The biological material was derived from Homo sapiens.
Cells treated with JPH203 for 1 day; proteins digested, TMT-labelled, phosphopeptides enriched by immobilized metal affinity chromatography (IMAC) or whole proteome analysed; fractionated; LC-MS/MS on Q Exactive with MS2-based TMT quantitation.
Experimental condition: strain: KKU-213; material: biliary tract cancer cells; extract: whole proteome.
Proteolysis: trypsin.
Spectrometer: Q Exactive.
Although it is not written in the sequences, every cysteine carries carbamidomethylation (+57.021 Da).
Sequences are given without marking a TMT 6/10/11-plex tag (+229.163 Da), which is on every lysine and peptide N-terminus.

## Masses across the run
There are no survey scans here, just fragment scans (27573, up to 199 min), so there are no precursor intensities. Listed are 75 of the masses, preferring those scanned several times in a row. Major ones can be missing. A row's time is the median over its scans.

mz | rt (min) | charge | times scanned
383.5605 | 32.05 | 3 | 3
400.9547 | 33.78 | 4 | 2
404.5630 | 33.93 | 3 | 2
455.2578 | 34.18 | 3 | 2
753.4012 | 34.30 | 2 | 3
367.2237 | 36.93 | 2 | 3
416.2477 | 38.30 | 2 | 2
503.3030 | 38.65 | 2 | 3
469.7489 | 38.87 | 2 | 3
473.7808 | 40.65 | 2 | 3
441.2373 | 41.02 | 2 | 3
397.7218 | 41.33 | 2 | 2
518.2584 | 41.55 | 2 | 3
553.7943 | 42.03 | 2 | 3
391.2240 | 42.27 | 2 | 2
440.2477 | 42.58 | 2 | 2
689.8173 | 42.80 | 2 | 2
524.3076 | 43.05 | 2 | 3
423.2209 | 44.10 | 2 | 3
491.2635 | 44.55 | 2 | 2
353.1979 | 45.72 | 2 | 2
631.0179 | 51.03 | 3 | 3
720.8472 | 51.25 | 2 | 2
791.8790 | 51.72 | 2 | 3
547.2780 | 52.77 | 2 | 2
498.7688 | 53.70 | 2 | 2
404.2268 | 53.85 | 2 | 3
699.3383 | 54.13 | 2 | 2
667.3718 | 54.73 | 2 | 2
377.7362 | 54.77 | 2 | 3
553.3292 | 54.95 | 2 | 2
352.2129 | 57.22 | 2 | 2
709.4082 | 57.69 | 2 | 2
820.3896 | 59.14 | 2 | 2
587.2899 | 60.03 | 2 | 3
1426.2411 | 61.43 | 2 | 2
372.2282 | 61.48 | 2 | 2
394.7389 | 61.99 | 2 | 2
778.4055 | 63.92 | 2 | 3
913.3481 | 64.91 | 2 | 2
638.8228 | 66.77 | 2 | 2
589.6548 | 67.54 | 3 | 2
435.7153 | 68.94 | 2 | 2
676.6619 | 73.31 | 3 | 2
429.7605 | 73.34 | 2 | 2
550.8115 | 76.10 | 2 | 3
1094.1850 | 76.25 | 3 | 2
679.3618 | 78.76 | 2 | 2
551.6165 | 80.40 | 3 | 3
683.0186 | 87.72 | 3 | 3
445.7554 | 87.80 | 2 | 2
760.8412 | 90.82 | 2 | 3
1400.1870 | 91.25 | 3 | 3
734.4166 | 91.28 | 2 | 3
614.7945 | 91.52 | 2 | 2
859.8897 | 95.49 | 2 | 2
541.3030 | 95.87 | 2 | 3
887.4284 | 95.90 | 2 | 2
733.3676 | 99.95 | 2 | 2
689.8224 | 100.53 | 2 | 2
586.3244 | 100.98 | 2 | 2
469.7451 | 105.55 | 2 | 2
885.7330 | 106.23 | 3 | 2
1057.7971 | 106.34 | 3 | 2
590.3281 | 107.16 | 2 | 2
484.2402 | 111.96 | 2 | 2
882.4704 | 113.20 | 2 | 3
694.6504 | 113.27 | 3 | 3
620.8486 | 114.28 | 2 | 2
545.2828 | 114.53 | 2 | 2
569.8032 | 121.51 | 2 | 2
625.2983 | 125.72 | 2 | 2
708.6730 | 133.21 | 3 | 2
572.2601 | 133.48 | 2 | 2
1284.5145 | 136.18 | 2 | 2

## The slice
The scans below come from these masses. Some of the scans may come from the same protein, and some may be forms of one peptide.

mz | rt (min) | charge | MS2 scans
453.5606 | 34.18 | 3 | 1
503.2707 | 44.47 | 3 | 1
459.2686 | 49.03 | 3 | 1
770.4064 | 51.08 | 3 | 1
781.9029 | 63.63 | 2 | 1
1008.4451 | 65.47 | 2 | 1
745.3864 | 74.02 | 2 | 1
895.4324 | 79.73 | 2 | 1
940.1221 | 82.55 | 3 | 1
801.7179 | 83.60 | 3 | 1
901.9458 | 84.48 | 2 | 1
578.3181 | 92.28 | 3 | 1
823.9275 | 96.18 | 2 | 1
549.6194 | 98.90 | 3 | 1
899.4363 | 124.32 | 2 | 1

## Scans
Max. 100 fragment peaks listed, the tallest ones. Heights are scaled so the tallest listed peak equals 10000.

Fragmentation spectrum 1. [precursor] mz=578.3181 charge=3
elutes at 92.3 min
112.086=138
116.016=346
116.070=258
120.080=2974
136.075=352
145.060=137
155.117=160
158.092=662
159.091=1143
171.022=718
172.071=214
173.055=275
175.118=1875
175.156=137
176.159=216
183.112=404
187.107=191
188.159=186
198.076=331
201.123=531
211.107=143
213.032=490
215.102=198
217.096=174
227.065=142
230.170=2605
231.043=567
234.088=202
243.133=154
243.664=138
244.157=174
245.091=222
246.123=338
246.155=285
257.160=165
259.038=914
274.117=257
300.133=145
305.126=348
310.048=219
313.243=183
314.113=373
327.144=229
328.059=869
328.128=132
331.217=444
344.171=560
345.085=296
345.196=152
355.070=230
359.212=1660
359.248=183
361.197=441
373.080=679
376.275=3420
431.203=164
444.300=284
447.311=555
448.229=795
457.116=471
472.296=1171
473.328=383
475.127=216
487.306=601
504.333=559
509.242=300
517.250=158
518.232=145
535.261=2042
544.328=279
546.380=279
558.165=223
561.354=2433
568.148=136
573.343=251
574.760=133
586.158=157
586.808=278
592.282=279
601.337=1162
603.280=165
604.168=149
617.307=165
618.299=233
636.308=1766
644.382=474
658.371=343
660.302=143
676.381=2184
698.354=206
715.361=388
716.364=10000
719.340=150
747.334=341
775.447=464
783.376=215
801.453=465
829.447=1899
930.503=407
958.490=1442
Assignment: ELEDLEVDGQK (high, 99%)
Peak assignments: 145.06 DG-CO internal, 173.06 DG internal, 187.11 VD-CO internal, 215.10 VD internal, 230.17 whole tag, 243.13 LE internal, 244.16 y2-NH3^2, 331.22 a1, 359.21 b1, 359.25 y1-NH3, 376.28 y1, 444.30 a2, 472.30 b2, 487.31 y2-NH3, 504.33 y2, 544.33 y3-NH3, 561.35 y3, 573.34 a3, 601.34 b3, 658.37 y4-H2O, 676.38 y4, 698.35 b4-H2O, 716.36 b4, 775.45 y5, 801.45 a5, 829.45 b5, 958.49 b6

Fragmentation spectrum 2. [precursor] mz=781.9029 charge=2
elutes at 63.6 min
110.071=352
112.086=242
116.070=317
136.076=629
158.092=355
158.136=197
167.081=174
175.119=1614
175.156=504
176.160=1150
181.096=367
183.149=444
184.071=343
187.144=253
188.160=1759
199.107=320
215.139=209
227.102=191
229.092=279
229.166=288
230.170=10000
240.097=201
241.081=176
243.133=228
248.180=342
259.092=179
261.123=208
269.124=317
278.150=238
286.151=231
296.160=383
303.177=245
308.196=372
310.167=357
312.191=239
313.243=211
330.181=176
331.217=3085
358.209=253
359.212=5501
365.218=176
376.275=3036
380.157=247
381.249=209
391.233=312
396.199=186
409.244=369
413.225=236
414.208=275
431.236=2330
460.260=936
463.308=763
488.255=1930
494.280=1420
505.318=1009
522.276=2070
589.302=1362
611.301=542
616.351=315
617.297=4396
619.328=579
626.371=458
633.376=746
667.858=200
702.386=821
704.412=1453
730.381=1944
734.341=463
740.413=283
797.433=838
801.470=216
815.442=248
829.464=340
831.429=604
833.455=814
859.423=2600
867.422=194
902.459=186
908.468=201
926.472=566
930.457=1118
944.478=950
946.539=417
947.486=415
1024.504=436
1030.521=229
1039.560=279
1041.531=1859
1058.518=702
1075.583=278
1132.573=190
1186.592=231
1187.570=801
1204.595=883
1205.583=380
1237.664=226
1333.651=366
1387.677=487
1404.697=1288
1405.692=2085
Assignment: EYPPITSDQQR (high, 99%)
Peak assignments: 112.09 imm. R-NH3, 136.08 imm. Y, 158.09 y1-NH3, 175.12 y1, 230.17 whole tag, 286.15 y2-NH3, 303.18 y2, 308.20 PPI internal, 312.19 PIT internal, 331.22 a1, 359.21 b1, 409.24 PPIT internal, 413.23 y3-H2O, 414.21 y3-NH3, 431.24 y3, 494.28 a2, 522.28 b2, 611.30 PPITSD internal, 619.33 b3, 734.34 y6, 801.47 a5, 829.46 b5, 926.47 y8-H2O, 944.48 y8, 1024.50 y9-NH3, 1041.53 y9, 1132.57 b8, 1186.59 y10-H2O, 1187.57 y10-NH3, 1204.60 y10

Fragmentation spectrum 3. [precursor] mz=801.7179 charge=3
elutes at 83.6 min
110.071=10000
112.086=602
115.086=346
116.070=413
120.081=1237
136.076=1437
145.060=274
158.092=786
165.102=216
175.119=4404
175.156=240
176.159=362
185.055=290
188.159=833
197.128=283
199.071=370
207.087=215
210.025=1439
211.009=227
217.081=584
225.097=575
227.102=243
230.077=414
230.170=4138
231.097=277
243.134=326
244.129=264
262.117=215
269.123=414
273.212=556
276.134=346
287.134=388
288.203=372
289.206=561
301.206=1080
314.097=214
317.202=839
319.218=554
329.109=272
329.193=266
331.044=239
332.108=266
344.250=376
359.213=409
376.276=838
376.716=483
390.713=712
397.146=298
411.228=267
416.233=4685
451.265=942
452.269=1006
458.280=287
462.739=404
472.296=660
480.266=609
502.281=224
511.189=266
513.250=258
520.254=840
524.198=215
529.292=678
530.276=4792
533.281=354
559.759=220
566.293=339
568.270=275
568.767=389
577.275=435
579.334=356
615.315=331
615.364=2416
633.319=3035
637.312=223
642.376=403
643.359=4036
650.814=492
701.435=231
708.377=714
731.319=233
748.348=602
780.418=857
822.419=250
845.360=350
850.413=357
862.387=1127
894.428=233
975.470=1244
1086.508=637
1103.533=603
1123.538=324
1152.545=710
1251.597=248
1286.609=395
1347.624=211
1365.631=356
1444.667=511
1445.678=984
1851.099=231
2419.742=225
Assignment: AN(+0.98)NLHSGDNFQLNDSEIER (high, 98%)
Peak assignments: 110.07 imm. H, 112.09 imm. R-NH3, 120.08 imm. F, 145.06 SG internal, 158.09 y1-NH3, 175.12 y1, 199.07 SE-H2O internal, 207.09 HS-H2O internal, 217.08 SE internal, 225.10 HS internal, 230.08 N(+0.98)N internal, 230.17 whole tag, 243.13 EI internal, 262.12 NF internal, 273.21 a1, 276.13 FQ internal, 287.13 y2-NH3, 301.21 b1, 314.10 DSE-H2O internal, 332.11 DSE internal, 390.71 b5^2, 397.15 HSGD internal, 416.23 b2, 462.74 b7^2, 502.28 a3, 513.25 b3-NH3, 520.25 b8^2, 530.28 b3, 568.27 b9-H2O^2, 568.77 b9-NH3^2, 577.28 b9^2, 615.36 a4, 633.32 y5, 643.36 b4, 650.81 b10^2, 731.32 y6-NH3, 748.35 y6, 780.42 b5, 845.36 y7-NH3, 862.39 y7, 975.47 y8, 1086.51 y9-NH3, 1103.53 y9, 1347.62 y11-NH3

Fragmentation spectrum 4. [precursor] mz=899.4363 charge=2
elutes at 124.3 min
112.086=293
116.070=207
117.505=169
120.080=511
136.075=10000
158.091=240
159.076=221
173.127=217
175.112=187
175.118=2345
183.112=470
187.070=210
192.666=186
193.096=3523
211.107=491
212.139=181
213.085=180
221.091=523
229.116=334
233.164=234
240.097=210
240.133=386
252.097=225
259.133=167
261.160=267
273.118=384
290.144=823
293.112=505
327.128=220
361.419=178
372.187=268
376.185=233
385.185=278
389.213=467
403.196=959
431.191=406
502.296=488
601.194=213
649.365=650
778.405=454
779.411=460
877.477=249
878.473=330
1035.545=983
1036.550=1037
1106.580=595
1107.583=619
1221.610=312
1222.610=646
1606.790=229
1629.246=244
Assignment: not identified

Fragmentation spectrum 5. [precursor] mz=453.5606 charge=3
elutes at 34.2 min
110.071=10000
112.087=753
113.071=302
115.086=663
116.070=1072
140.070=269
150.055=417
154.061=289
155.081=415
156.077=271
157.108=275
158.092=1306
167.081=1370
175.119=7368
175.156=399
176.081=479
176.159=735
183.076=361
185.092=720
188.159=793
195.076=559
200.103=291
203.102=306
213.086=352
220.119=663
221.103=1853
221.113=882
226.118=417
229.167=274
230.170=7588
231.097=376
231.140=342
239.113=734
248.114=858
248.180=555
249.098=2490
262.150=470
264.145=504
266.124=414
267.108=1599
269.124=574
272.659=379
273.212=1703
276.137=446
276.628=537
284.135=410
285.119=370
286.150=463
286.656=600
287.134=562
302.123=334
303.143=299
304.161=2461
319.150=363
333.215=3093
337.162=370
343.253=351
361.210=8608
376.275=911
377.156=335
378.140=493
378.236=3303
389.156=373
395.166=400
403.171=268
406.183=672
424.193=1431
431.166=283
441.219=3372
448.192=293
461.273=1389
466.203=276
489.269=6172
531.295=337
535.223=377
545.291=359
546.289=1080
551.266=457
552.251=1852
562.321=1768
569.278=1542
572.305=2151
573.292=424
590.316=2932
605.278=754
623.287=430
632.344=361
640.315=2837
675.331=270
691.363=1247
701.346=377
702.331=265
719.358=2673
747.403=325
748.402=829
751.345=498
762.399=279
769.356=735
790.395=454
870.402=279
Assignment: MQTEAQHER (high, 99%)
Peak assignments: 110.07 imm. H, 112.09 imm. R-NH3, 157.11 y1-H2O, 158.09 y1-NH3, 175.12 y1, 200.10 AQ internal, 203.10 TE-CO internal, 213.09 TE-H2O internal, 221.11 y3^2, 230.17 whole tag, 231.10 TE internal, 239.11 HE-CO internal, 249.10 HE-H2O internal, 266.12 QH internal, 267.11 HE internal, 276.14 y4-H2O^2, 276.63 y4-NH3^2, 286.15 y2-H2O, 287.13 y2-NH3, 304.16 y2, 333.22 a1, 337.16 AQH internal, 361.21 b1, 377.16 QHE-H2O internal, 395.17 QHE internal, 424.19 y3-NH3, 441.22 y3, 461.27 a2, 466.20 EAQH internal, 489.27 b2, 551.27 y4-H2O, 552.25 y4-NH3, 562.32 a3, 569.28 y4, 572.31 b3-H2O, 573.29 b3-NH3, 590.32 b3, 623.29 y5-NH3, 640.32 y5, 691.36 a4, 701.35 b4-H2O, 702.33 b4-NH3, 719.36 b4, 751.35 y6-H2O, 762.40 a5, 769.36 y6, 790.40 b5, 870.40 y7

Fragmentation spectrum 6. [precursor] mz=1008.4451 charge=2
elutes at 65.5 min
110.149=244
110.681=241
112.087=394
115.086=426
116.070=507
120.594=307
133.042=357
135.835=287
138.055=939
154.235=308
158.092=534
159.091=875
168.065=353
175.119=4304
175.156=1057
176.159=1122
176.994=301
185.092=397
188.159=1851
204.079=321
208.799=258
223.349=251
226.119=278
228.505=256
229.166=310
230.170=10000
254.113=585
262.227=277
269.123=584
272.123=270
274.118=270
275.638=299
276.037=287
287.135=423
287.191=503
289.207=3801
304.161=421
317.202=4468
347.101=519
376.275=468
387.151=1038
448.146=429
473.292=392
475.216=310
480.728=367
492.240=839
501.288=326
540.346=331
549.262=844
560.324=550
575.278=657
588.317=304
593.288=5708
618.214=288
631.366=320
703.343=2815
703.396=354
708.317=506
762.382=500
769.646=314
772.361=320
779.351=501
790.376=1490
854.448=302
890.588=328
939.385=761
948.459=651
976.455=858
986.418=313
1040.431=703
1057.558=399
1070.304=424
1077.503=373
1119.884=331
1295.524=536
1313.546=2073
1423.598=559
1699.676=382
Assignment: SPSSDSWTCADTSTER (high, 99%)
Peak assignments: 112.09 imm. R-NH3, 133.04 imm. C(cam), 158.09 y1-NH3, 159.09 imm. W, 175.12 y1, 185.09 PS internal, 230.17 whole tag, 254.11 PSS-H2O internal, 272.12 PSS internal, 274.12 SW internal, 287.14 y2-NH3, 289.21 a1, 304.16 y2, 317.20 b1, 347.10 CAD internal, 387.15 PSSD internal, 448.15 TCAD internal, 473.29 a3, 475.22 y4-NH3, 492.24 y4, 501.29 b3, 560.32 a4, 575.28 y5-H2O, 588.32 b4, 593.29 y5, 703.34 b5, 708.32 y6, 762.38 a6, 772.36 b6-H2O, 779.35 y7, 790.38 b6, 939.39 y8, 948.46 a7, 976.46 b7, 1040.43 y9, 1077.50 b8, 1295.52 y11-H2O, 1313.55 y11, 1423.60 b11, 1699.68 y15

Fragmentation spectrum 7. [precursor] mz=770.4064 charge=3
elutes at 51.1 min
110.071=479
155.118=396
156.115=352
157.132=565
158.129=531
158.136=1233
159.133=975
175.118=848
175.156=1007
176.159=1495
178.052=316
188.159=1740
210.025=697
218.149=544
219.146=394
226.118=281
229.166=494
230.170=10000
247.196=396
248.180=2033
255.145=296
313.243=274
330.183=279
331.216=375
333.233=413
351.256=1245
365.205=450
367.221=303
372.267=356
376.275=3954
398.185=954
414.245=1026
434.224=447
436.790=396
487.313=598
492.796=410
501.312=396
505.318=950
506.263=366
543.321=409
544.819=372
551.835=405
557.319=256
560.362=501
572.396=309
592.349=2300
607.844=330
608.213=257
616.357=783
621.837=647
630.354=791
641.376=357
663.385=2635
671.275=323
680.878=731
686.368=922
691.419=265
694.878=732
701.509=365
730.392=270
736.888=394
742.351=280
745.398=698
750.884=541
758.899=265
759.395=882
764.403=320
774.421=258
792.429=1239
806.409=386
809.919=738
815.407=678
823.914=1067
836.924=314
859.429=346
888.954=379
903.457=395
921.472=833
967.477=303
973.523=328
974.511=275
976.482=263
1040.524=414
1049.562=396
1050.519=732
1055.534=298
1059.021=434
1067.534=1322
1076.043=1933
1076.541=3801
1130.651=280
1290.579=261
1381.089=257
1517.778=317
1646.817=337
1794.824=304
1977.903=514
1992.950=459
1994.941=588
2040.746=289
Assignment: KREEEEEEEASEK (high, 99%)
Peak assignments: 230.17 whole tag, 372.27 b2^2, 376.28 y1, 436.79 b3^2, 487.31 y2-H2O, 492.80 b4-NH3^2, 501.31 b4^2, 505.32 y2, 557.32 b5-NH3^2, 592.35 y3, 621.84 b6-NH3^2, 630.35 b6^2, 663.39 y4, 686.37 b7-NH3^2, 694.88 b7^2, 750.88 b8-NH3^2, 759.40 b8^2, 764.40 precursor-H2O^3, 774.42 y5-H2O, 792.43 y5, 815.41 b9-NH3^2, 823.91 b9^2, 859.43 b10^2, 903.46 y6-H2O, 921.47 y6, 967.48 b12^2, 1050.52 y7, 1130.65 b5, 1290.58 y9-H2O, 1517.78 b8, 1646.82 b9

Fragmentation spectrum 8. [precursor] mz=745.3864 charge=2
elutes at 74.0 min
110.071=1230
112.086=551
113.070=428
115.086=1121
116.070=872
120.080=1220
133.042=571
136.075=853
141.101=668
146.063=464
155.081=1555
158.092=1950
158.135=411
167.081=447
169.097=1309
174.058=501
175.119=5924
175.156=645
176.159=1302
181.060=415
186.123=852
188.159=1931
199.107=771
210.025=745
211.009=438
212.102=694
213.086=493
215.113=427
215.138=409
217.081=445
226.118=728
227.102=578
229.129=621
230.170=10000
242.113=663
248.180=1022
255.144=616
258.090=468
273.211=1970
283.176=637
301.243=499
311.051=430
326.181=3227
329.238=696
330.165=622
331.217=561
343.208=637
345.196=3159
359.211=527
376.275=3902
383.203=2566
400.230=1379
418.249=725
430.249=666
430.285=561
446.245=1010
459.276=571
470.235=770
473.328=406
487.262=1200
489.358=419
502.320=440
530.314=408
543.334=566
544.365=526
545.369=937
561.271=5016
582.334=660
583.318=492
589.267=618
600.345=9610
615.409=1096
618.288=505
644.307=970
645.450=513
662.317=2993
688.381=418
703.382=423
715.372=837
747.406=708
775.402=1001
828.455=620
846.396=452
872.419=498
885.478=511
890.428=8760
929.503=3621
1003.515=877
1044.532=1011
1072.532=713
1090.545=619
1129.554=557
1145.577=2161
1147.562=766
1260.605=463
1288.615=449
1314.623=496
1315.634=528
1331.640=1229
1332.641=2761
Assignment: DTDTLDLSGPAR (high, 99%)
Peak assignments: 112.09 imm. R-NH3, 141.10 PA-CO internal, 155.08 GP internal, 158.09 y1-NH3, 169.10 PA internal, 175.12 y1, 215.14 TL internal, 217.08 TD internal, 226.12 GPA internal, 229.13 y2-NH3, 230.17 whole tag, 242.11 SGP internal, 326.18 y3-NH3, 330.17 DTL internal, 343.21 y3, 345.20 b1, 383.20 y4-NH3, 400.23 y4, 418.25 a2, 446.25 b2, 470.24 y5-NH3, 487.26 y5, 561.27 b3, 582.33 y6-H2O, 583.32 y6-NH3, 600.35 y6, 644.31 b4-H2O, 662.32 b4, 715.37 y7, 747.41 a5, 775.40 b5, 828.46 y8, 872.42 b6-H2O, 890.43 b6, 929.50 y9, 1003.52 b7, 1044.53 y10, 1072.53 b8-H2O, 1090.55 b8, 1129.55 b9-H2O, 1145.58 y11, 1147.56 b9

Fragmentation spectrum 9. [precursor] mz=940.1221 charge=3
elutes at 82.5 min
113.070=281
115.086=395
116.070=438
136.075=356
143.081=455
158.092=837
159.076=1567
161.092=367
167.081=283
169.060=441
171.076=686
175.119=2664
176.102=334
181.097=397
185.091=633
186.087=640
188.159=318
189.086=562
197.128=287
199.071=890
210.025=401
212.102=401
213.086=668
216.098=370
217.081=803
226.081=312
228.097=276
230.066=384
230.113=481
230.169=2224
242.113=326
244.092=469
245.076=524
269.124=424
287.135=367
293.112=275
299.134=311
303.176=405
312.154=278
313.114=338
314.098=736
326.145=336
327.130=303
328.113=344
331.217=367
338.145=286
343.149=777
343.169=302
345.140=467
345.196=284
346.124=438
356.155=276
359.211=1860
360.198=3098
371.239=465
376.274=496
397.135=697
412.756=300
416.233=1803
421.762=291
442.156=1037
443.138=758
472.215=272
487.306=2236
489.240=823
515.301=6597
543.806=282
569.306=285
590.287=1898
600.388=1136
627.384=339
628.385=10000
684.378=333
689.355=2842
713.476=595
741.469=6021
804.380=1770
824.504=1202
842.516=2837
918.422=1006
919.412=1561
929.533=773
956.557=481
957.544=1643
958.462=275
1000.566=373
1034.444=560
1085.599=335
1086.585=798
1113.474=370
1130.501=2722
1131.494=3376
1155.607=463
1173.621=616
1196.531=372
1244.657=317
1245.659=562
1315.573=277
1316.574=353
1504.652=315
Assignment: EGVILTN(+0.98)ESAASTGQPDNDVTEGQR (fairly high, 90%); EGVILTNESAASTGQPDN(+0.98)DVTEGQR (very low, 5%)
Peak assignments for the first candidate: 115.09 AA-CO internal, 143.08 AA internal, 158.09 y1-NH3, 159.08 SA internal, 161.09 ST-CO internal, 171.08 ST-H2O internal, 175.12 y1, 185.09 PD-CO internal, 186.09 GQ internal, 189.09 ST internal, 199.07 TN(+0.98)-H2O internal, 212.10 SAA-H2O internal, 213.09 PD internal, 217.08 TN(+0.98) internal, 230.11 SAA internal, 230.17 whole tag, 245.08 N(+0.98)E internal, 287.14 y5-NH3^2, 303.18 y2, 327.13 PDN internal, 328.11 TN(+0.98)E-H2O internal, 331.22 a1, 343.17 y3-NH3, 346.12 TN(+0.98)E internal, 359.21 b1, 360.20 y3, 416.23 b2, 442.16 PDND internal, 472.22 y4-NH3, 487.31 a3, 489.24 y4, 515.30 b3, 590.29 y5, 600.39 a4, 628.39 b4, 689.36 y6, 713.48 a5, 741.47 b5, 804.38 y7, 824.50 b6-H2O, 842.52 b6, 918.42 y8, 957.54 b7, 1086.59 b8, 1113.47 y10-NH3, 1130.50 y10, 1155.61 b9-H2O, 1173.62 b9, 1244.66 b10, 1315.57 y12, 1316.57 y12 M+1

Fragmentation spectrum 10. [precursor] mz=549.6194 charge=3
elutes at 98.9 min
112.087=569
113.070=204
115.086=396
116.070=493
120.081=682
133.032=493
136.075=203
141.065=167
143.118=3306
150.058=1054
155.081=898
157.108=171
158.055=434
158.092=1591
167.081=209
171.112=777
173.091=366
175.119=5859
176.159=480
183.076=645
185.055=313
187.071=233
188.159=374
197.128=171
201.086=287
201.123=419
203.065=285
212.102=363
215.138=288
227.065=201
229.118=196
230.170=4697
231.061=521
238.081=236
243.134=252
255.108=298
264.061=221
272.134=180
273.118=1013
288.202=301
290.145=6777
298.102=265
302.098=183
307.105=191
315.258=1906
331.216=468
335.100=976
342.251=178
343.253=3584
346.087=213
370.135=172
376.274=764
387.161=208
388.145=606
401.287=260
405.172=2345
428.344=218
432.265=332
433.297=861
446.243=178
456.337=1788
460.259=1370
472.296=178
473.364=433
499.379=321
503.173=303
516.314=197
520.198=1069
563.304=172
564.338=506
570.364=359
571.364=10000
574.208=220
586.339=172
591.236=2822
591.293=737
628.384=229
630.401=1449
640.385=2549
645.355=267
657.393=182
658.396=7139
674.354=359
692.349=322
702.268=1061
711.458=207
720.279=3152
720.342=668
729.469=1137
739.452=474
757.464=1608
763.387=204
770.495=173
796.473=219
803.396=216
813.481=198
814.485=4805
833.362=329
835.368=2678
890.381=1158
Assignment: ILDSVGIEADDDR (high, 99%)
Peak assignments: 112.09 imm. R-NH3, 143.12 GI-CO internal, 157.11 y1-H2O, 158.09 y1-NH3, 171.11 GI internal, 173.09 EA-CO internal, 175.12 y1, 183.08 EA-H2O internal, 185.06 DS-H2O internal, 187.07 AD internal, 201.09 EA internal, 201.12 LD-CO internal, 203.07 DS internal, 215.14 IE-CO internal, 229.12 LD internal, 230.17 whole tag, 231.06 DD internal, 243.13 IE internal, 272.13 y2-H2O, 273.12 y2-NH3, 290.15 y2, 302.10 ADD internal, 315.26 a1, 343.25 b1, 346.09 DDD internal, 387.16 y3-H2O, 388.15 y3-NH3, 405.17 y3, 428.34 a2, 456.34 b2, 503.17 y4-NH3, 520.20 y4, 571.36 b3, 574.21 y5-NH3, 591.24 y5, 630.40 a4, 640.39 b4-H2O, 658.40 b4, 702.27 y6-H2O, 720.28 y6, 729.47 a5, 739.45 b5-H2O, 757.46 b5, 796.47 b6-H2O, 814.49 b6, 833.36 y7, 890.38 y8

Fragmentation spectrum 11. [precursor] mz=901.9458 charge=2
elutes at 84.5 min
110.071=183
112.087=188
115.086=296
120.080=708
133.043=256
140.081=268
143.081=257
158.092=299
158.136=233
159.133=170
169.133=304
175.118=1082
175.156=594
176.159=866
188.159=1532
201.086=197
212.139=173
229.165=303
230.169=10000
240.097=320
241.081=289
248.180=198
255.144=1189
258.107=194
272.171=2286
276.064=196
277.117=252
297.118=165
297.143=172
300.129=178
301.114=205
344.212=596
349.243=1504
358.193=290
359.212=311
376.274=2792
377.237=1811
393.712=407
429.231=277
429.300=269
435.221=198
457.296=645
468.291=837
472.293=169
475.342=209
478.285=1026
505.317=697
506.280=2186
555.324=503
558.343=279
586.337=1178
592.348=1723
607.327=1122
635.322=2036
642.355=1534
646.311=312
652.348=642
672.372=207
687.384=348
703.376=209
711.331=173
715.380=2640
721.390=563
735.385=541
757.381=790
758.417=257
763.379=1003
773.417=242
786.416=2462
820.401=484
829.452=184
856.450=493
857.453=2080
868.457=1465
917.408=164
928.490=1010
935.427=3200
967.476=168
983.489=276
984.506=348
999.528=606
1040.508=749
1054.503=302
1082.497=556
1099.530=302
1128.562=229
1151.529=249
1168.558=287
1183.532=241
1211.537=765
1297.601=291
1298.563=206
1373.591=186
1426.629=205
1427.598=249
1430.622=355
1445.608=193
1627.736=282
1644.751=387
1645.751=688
Assignment: FEEQGDFESEK (high, 99%)
Peak assignments: 120.08 imm. F, 230.17 whole tag, 301.11 QGD internal, 349.24 a1, 376.27 y1, 377.24 b1, 478.29 a2, 505.32 y2, 506.28 b2, 592.35 y3, 607.33 a3, 635.32 b3, 703.38 y4-H2O, 721.39 y4, 735.39 a4, 763.38 b4, 820.40 b5, 868.46 y5, 935.43 b6, 983.49 y6, 1040.51 y7, 1054.50 a7, 1082.50 b7, 1151.53 y8-NH3, 1168.56 y8, 1211.54 b8, 1297.60 y9, 1298.56 b9

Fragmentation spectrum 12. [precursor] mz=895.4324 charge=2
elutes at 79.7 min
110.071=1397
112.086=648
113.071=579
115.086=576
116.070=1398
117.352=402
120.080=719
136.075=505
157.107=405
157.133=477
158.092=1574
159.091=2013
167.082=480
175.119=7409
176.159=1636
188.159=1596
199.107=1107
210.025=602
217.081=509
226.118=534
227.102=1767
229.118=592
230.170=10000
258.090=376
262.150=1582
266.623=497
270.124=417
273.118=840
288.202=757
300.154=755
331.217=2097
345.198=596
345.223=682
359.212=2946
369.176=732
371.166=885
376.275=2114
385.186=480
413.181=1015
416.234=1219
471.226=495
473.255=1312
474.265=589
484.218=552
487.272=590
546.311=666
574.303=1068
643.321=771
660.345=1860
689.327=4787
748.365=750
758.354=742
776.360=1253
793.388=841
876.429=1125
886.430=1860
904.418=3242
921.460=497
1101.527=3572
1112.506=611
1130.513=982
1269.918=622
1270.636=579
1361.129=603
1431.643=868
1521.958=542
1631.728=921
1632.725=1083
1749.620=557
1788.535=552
Assignment: EGGTDSQPEWALDR (high, 99%)
Peak assignments: 112.09 imm. R-NH3, 157.11 y1-H2O, 158.09 y1-NH3, 159.09 imm. W, 175.12 y1, 199.11 PE-CO internal, 217.08 TD internal, 226.12 QP internal, 227.10 PE internal, 229.12 LD internal, 230.17 whole tag, 273.12 y2-NH3, 300.15 ALD internal, 331.22 a1, 359.21 b1, 413.18 PEW internal, 416.23 b2, 473.26 b3, 474.27 y4, 484.22 PEWA internal, 546.31 a4, 574.30 b4, 643.32 y5-NH3, 660.35 y5, 689.33 b5, 748.37 a6, 758.35 b6-H2O, 776.36 b6, 876.43 a7, 886.43 y7, 904.42 b7, 1101.53 y9, 1112.51 b9-H2O, 1130.51 b9, 1431.64 y13

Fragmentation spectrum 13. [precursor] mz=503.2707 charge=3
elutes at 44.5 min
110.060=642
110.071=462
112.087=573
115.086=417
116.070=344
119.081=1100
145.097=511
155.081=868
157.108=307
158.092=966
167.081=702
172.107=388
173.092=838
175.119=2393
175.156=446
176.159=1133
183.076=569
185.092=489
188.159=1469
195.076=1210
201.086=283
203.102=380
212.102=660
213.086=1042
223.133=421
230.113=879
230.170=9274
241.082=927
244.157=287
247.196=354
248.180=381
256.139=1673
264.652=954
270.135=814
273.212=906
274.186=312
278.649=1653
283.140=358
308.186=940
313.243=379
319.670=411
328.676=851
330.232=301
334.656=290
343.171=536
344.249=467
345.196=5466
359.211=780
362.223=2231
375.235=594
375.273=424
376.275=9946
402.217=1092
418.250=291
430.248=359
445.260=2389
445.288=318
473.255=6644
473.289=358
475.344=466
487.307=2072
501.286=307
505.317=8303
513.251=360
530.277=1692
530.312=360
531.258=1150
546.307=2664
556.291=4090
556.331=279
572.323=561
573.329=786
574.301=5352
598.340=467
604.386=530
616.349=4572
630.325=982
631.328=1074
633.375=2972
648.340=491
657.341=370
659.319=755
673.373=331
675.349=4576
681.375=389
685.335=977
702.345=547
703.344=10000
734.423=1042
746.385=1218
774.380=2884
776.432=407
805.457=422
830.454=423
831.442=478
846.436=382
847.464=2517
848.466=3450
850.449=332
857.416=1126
Assignment: DQTEATQEK (high, 99%)
Peak assignments: 145.10 AT-CO internal, 155.08 AT-H2O internal, 173.09 AT internal, 183.08 EA-H2O internal, 201.09 EA internal, 212.10 QT-H2O internal, 230.11 QT internal, 230.17 whole tag, 244.16 y2-H2O^2, 308.19 y3-H2O^2, 345.20 b1, 376.28 y1, 445.26 a2, 473.26 b2, 487.31 y2-H2O, 505.32 y2, 546.31 a3, 556.29 b3-H2O, 574.30 b3, 616.35 y3-NH3, 633.38 y3, 675.35 a4, 685.34 b4-H2O, 703.34 b4, 734.42 y4, 746.39 a5, 774.38 b5, 805.46 y5, 857.42 b6-H2O

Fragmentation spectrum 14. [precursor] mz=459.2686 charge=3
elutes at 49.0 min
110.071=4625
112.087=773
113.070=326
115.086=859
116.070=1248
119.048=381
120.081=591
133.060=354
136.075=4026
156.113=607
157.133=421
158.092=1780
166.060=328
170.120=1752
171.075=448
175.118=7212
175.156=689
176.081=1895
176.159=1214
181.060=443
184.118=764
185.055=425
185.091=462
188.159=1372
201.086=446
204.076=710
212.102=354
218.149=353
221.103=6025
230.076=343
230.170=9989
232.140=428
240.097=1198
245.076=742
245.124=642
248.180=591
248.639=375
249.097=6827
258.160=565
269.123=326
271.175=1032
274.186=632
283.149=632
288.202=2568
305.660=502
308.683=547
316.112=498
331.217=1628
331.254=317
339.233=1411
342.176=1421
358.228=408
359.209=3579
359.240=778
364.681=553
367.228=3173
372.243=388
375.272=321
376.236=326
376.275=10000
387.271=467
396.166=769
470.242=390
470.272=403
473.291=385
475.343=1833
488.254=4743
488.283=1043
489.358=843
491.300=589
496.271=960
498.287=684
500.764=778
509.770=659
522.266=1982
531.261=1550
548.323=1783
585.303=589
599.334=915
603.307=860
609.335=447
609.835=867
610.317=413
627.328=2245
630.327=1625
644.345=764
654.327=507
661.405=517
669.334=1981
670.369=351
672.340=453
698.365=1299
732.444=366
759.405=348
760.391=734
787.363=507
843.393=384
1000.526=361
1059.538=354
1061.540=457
Assignment: EREALGDK (high, 99%)
Peak assignments: 112.09 imm. R-NH3, 230.17 whole tag, 258.16 b2^2, 331.22 a1, 359.21 b1, 376.28 y1, 473.29 y2-H2O, 491.30 y2, 498.29 b2-NH3, 500.76 b7^2, 548.32 y3, 627.33 b3-NH3, 661.41 y4, 698.37 b4-NH3, 732.44 y5, 1000.53 b7

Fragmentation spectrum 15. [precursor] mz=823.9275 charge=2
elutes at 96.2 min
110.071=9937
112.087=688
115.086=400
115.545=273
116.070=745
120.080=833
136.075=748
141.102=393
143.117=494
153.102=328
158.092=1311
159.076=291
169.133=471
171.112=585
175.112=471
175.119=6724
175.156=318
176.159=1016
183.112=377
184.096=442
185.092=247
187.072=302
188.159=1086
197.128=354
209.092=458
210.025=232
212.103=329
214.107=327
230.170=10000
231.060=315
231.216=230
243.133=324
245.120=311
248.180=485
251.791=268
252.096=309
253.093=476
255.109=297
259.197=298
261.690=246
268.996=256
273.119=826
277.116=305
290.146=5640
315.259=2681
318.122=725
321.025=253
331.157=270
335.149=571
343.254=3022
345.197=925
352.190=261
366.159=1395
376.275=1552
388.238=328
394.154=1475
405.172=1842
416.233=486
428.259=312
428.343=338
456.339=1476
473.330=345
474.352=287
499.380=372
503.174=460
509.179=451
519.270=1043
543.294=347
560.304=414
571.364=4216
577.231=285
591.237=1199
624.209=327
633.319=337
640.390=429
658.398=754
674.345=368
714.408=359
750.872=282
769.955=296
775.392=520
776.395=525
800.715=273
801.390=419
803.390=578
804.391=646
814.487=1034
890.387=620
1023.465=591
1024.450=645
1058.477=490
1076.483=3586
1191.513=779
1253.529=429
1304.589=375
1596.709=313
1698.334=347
Same neutral mass as scan 10, at another charge, but 3 min earlier. Shared peaks include that scan's b3, b4, b6, y1, y2, y3, y5 and y8.
Assignment: ILDSVGIEADDDR (high, 99%)
Peak assignments: 112.09 imm. R-NH3, 143.12 GI-CO internal, 158.09 y1-NH3, 159.08 AD-CO internal, 171.11 GI internal, 175.12 y1, 187.07 AD internal, 230.17 whole tag, 231.06 DD internal, 243.13 IE internal, 273.12 y2-NH3, 290.15 y2, 315.26 a1, 343.25 b1, 405.17 y3, 428.34 a2, 456.34 b2, 503.17 y4-NH3, 571.36 b3, 591.24 y5, 640.39 b4-H2O, 658.40 b4, 814.49 b6, 890.39 y8, 1058.48 y10-H2O, 1076.48 y10, 1191.51 y11, 1304.59 y12

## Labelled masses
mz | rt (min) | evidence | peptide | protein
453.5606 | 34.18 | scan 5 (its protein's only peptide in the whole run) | MQTEAQHER | TAOK3 (rests on one peptide)
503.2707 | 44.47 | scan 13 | DQTEATQEK | OSBPL8
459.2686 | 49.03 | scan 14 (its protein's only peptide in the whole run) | EREALGDK | RPF1 (rests on one peptide)
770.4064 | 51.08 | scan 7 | KREEEEEEEASEK | DHX16
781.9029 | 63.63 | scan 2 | EYPPITSDQQR | OCLN
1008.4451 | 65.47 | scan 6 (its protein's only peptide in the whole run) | SPSSDSWTCADTSTER | ARFGAP1 (rests on one peptide)
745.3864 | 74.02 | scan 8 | DTDTLDLSGPAR | DHX16
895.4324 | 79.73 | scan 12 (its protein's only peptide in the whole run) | EGGTDSQPEWALDR | P4HTM (rests on one peptide)
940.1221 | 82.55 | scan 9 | EGVILTN(+0.98)ESAASTGQPDNDVTEGQR (site uncertain) | NSUN2
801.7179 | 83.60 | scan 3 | AN(+0.98)NLHSGDNFQLNDSEIER | OSBPL8
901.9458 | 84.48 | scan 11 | FEEQGDFESEK | OSBPL8
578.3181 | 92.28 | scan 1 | ELEDLEVDGQK | NSUN2
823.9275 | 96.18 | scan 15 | ILDSVGIEADDDR | RPLP2
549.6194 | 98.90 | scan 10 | ILDSVGIEADDDR | RPLP2
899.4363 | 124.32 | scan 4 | no label | -

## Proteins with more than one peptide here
- Scans 1 and 9: 2 peptides of RNA cytosine C(5)-methyltransferase NSUN2 (NSUN2, Q08J23). These scans cover residues 101-111 and 713-737 of its 767 residues.
- Scans 3, 11 and 13: 3 peptides of Oxysterol-binding protein-related protein 8 (OSBPL8, Q9BZF1). These scans cover residues 300-318, 675-685 and 698-706 of its 889 residues.
- Scans 7 and 8: 2 peptides of Pre-mRNA-splicing factor ATP-dependent RNA helicase DHX16 (DHX16, O60231). These scans cover residues 49-60 and 131-143 of its 1041 residues.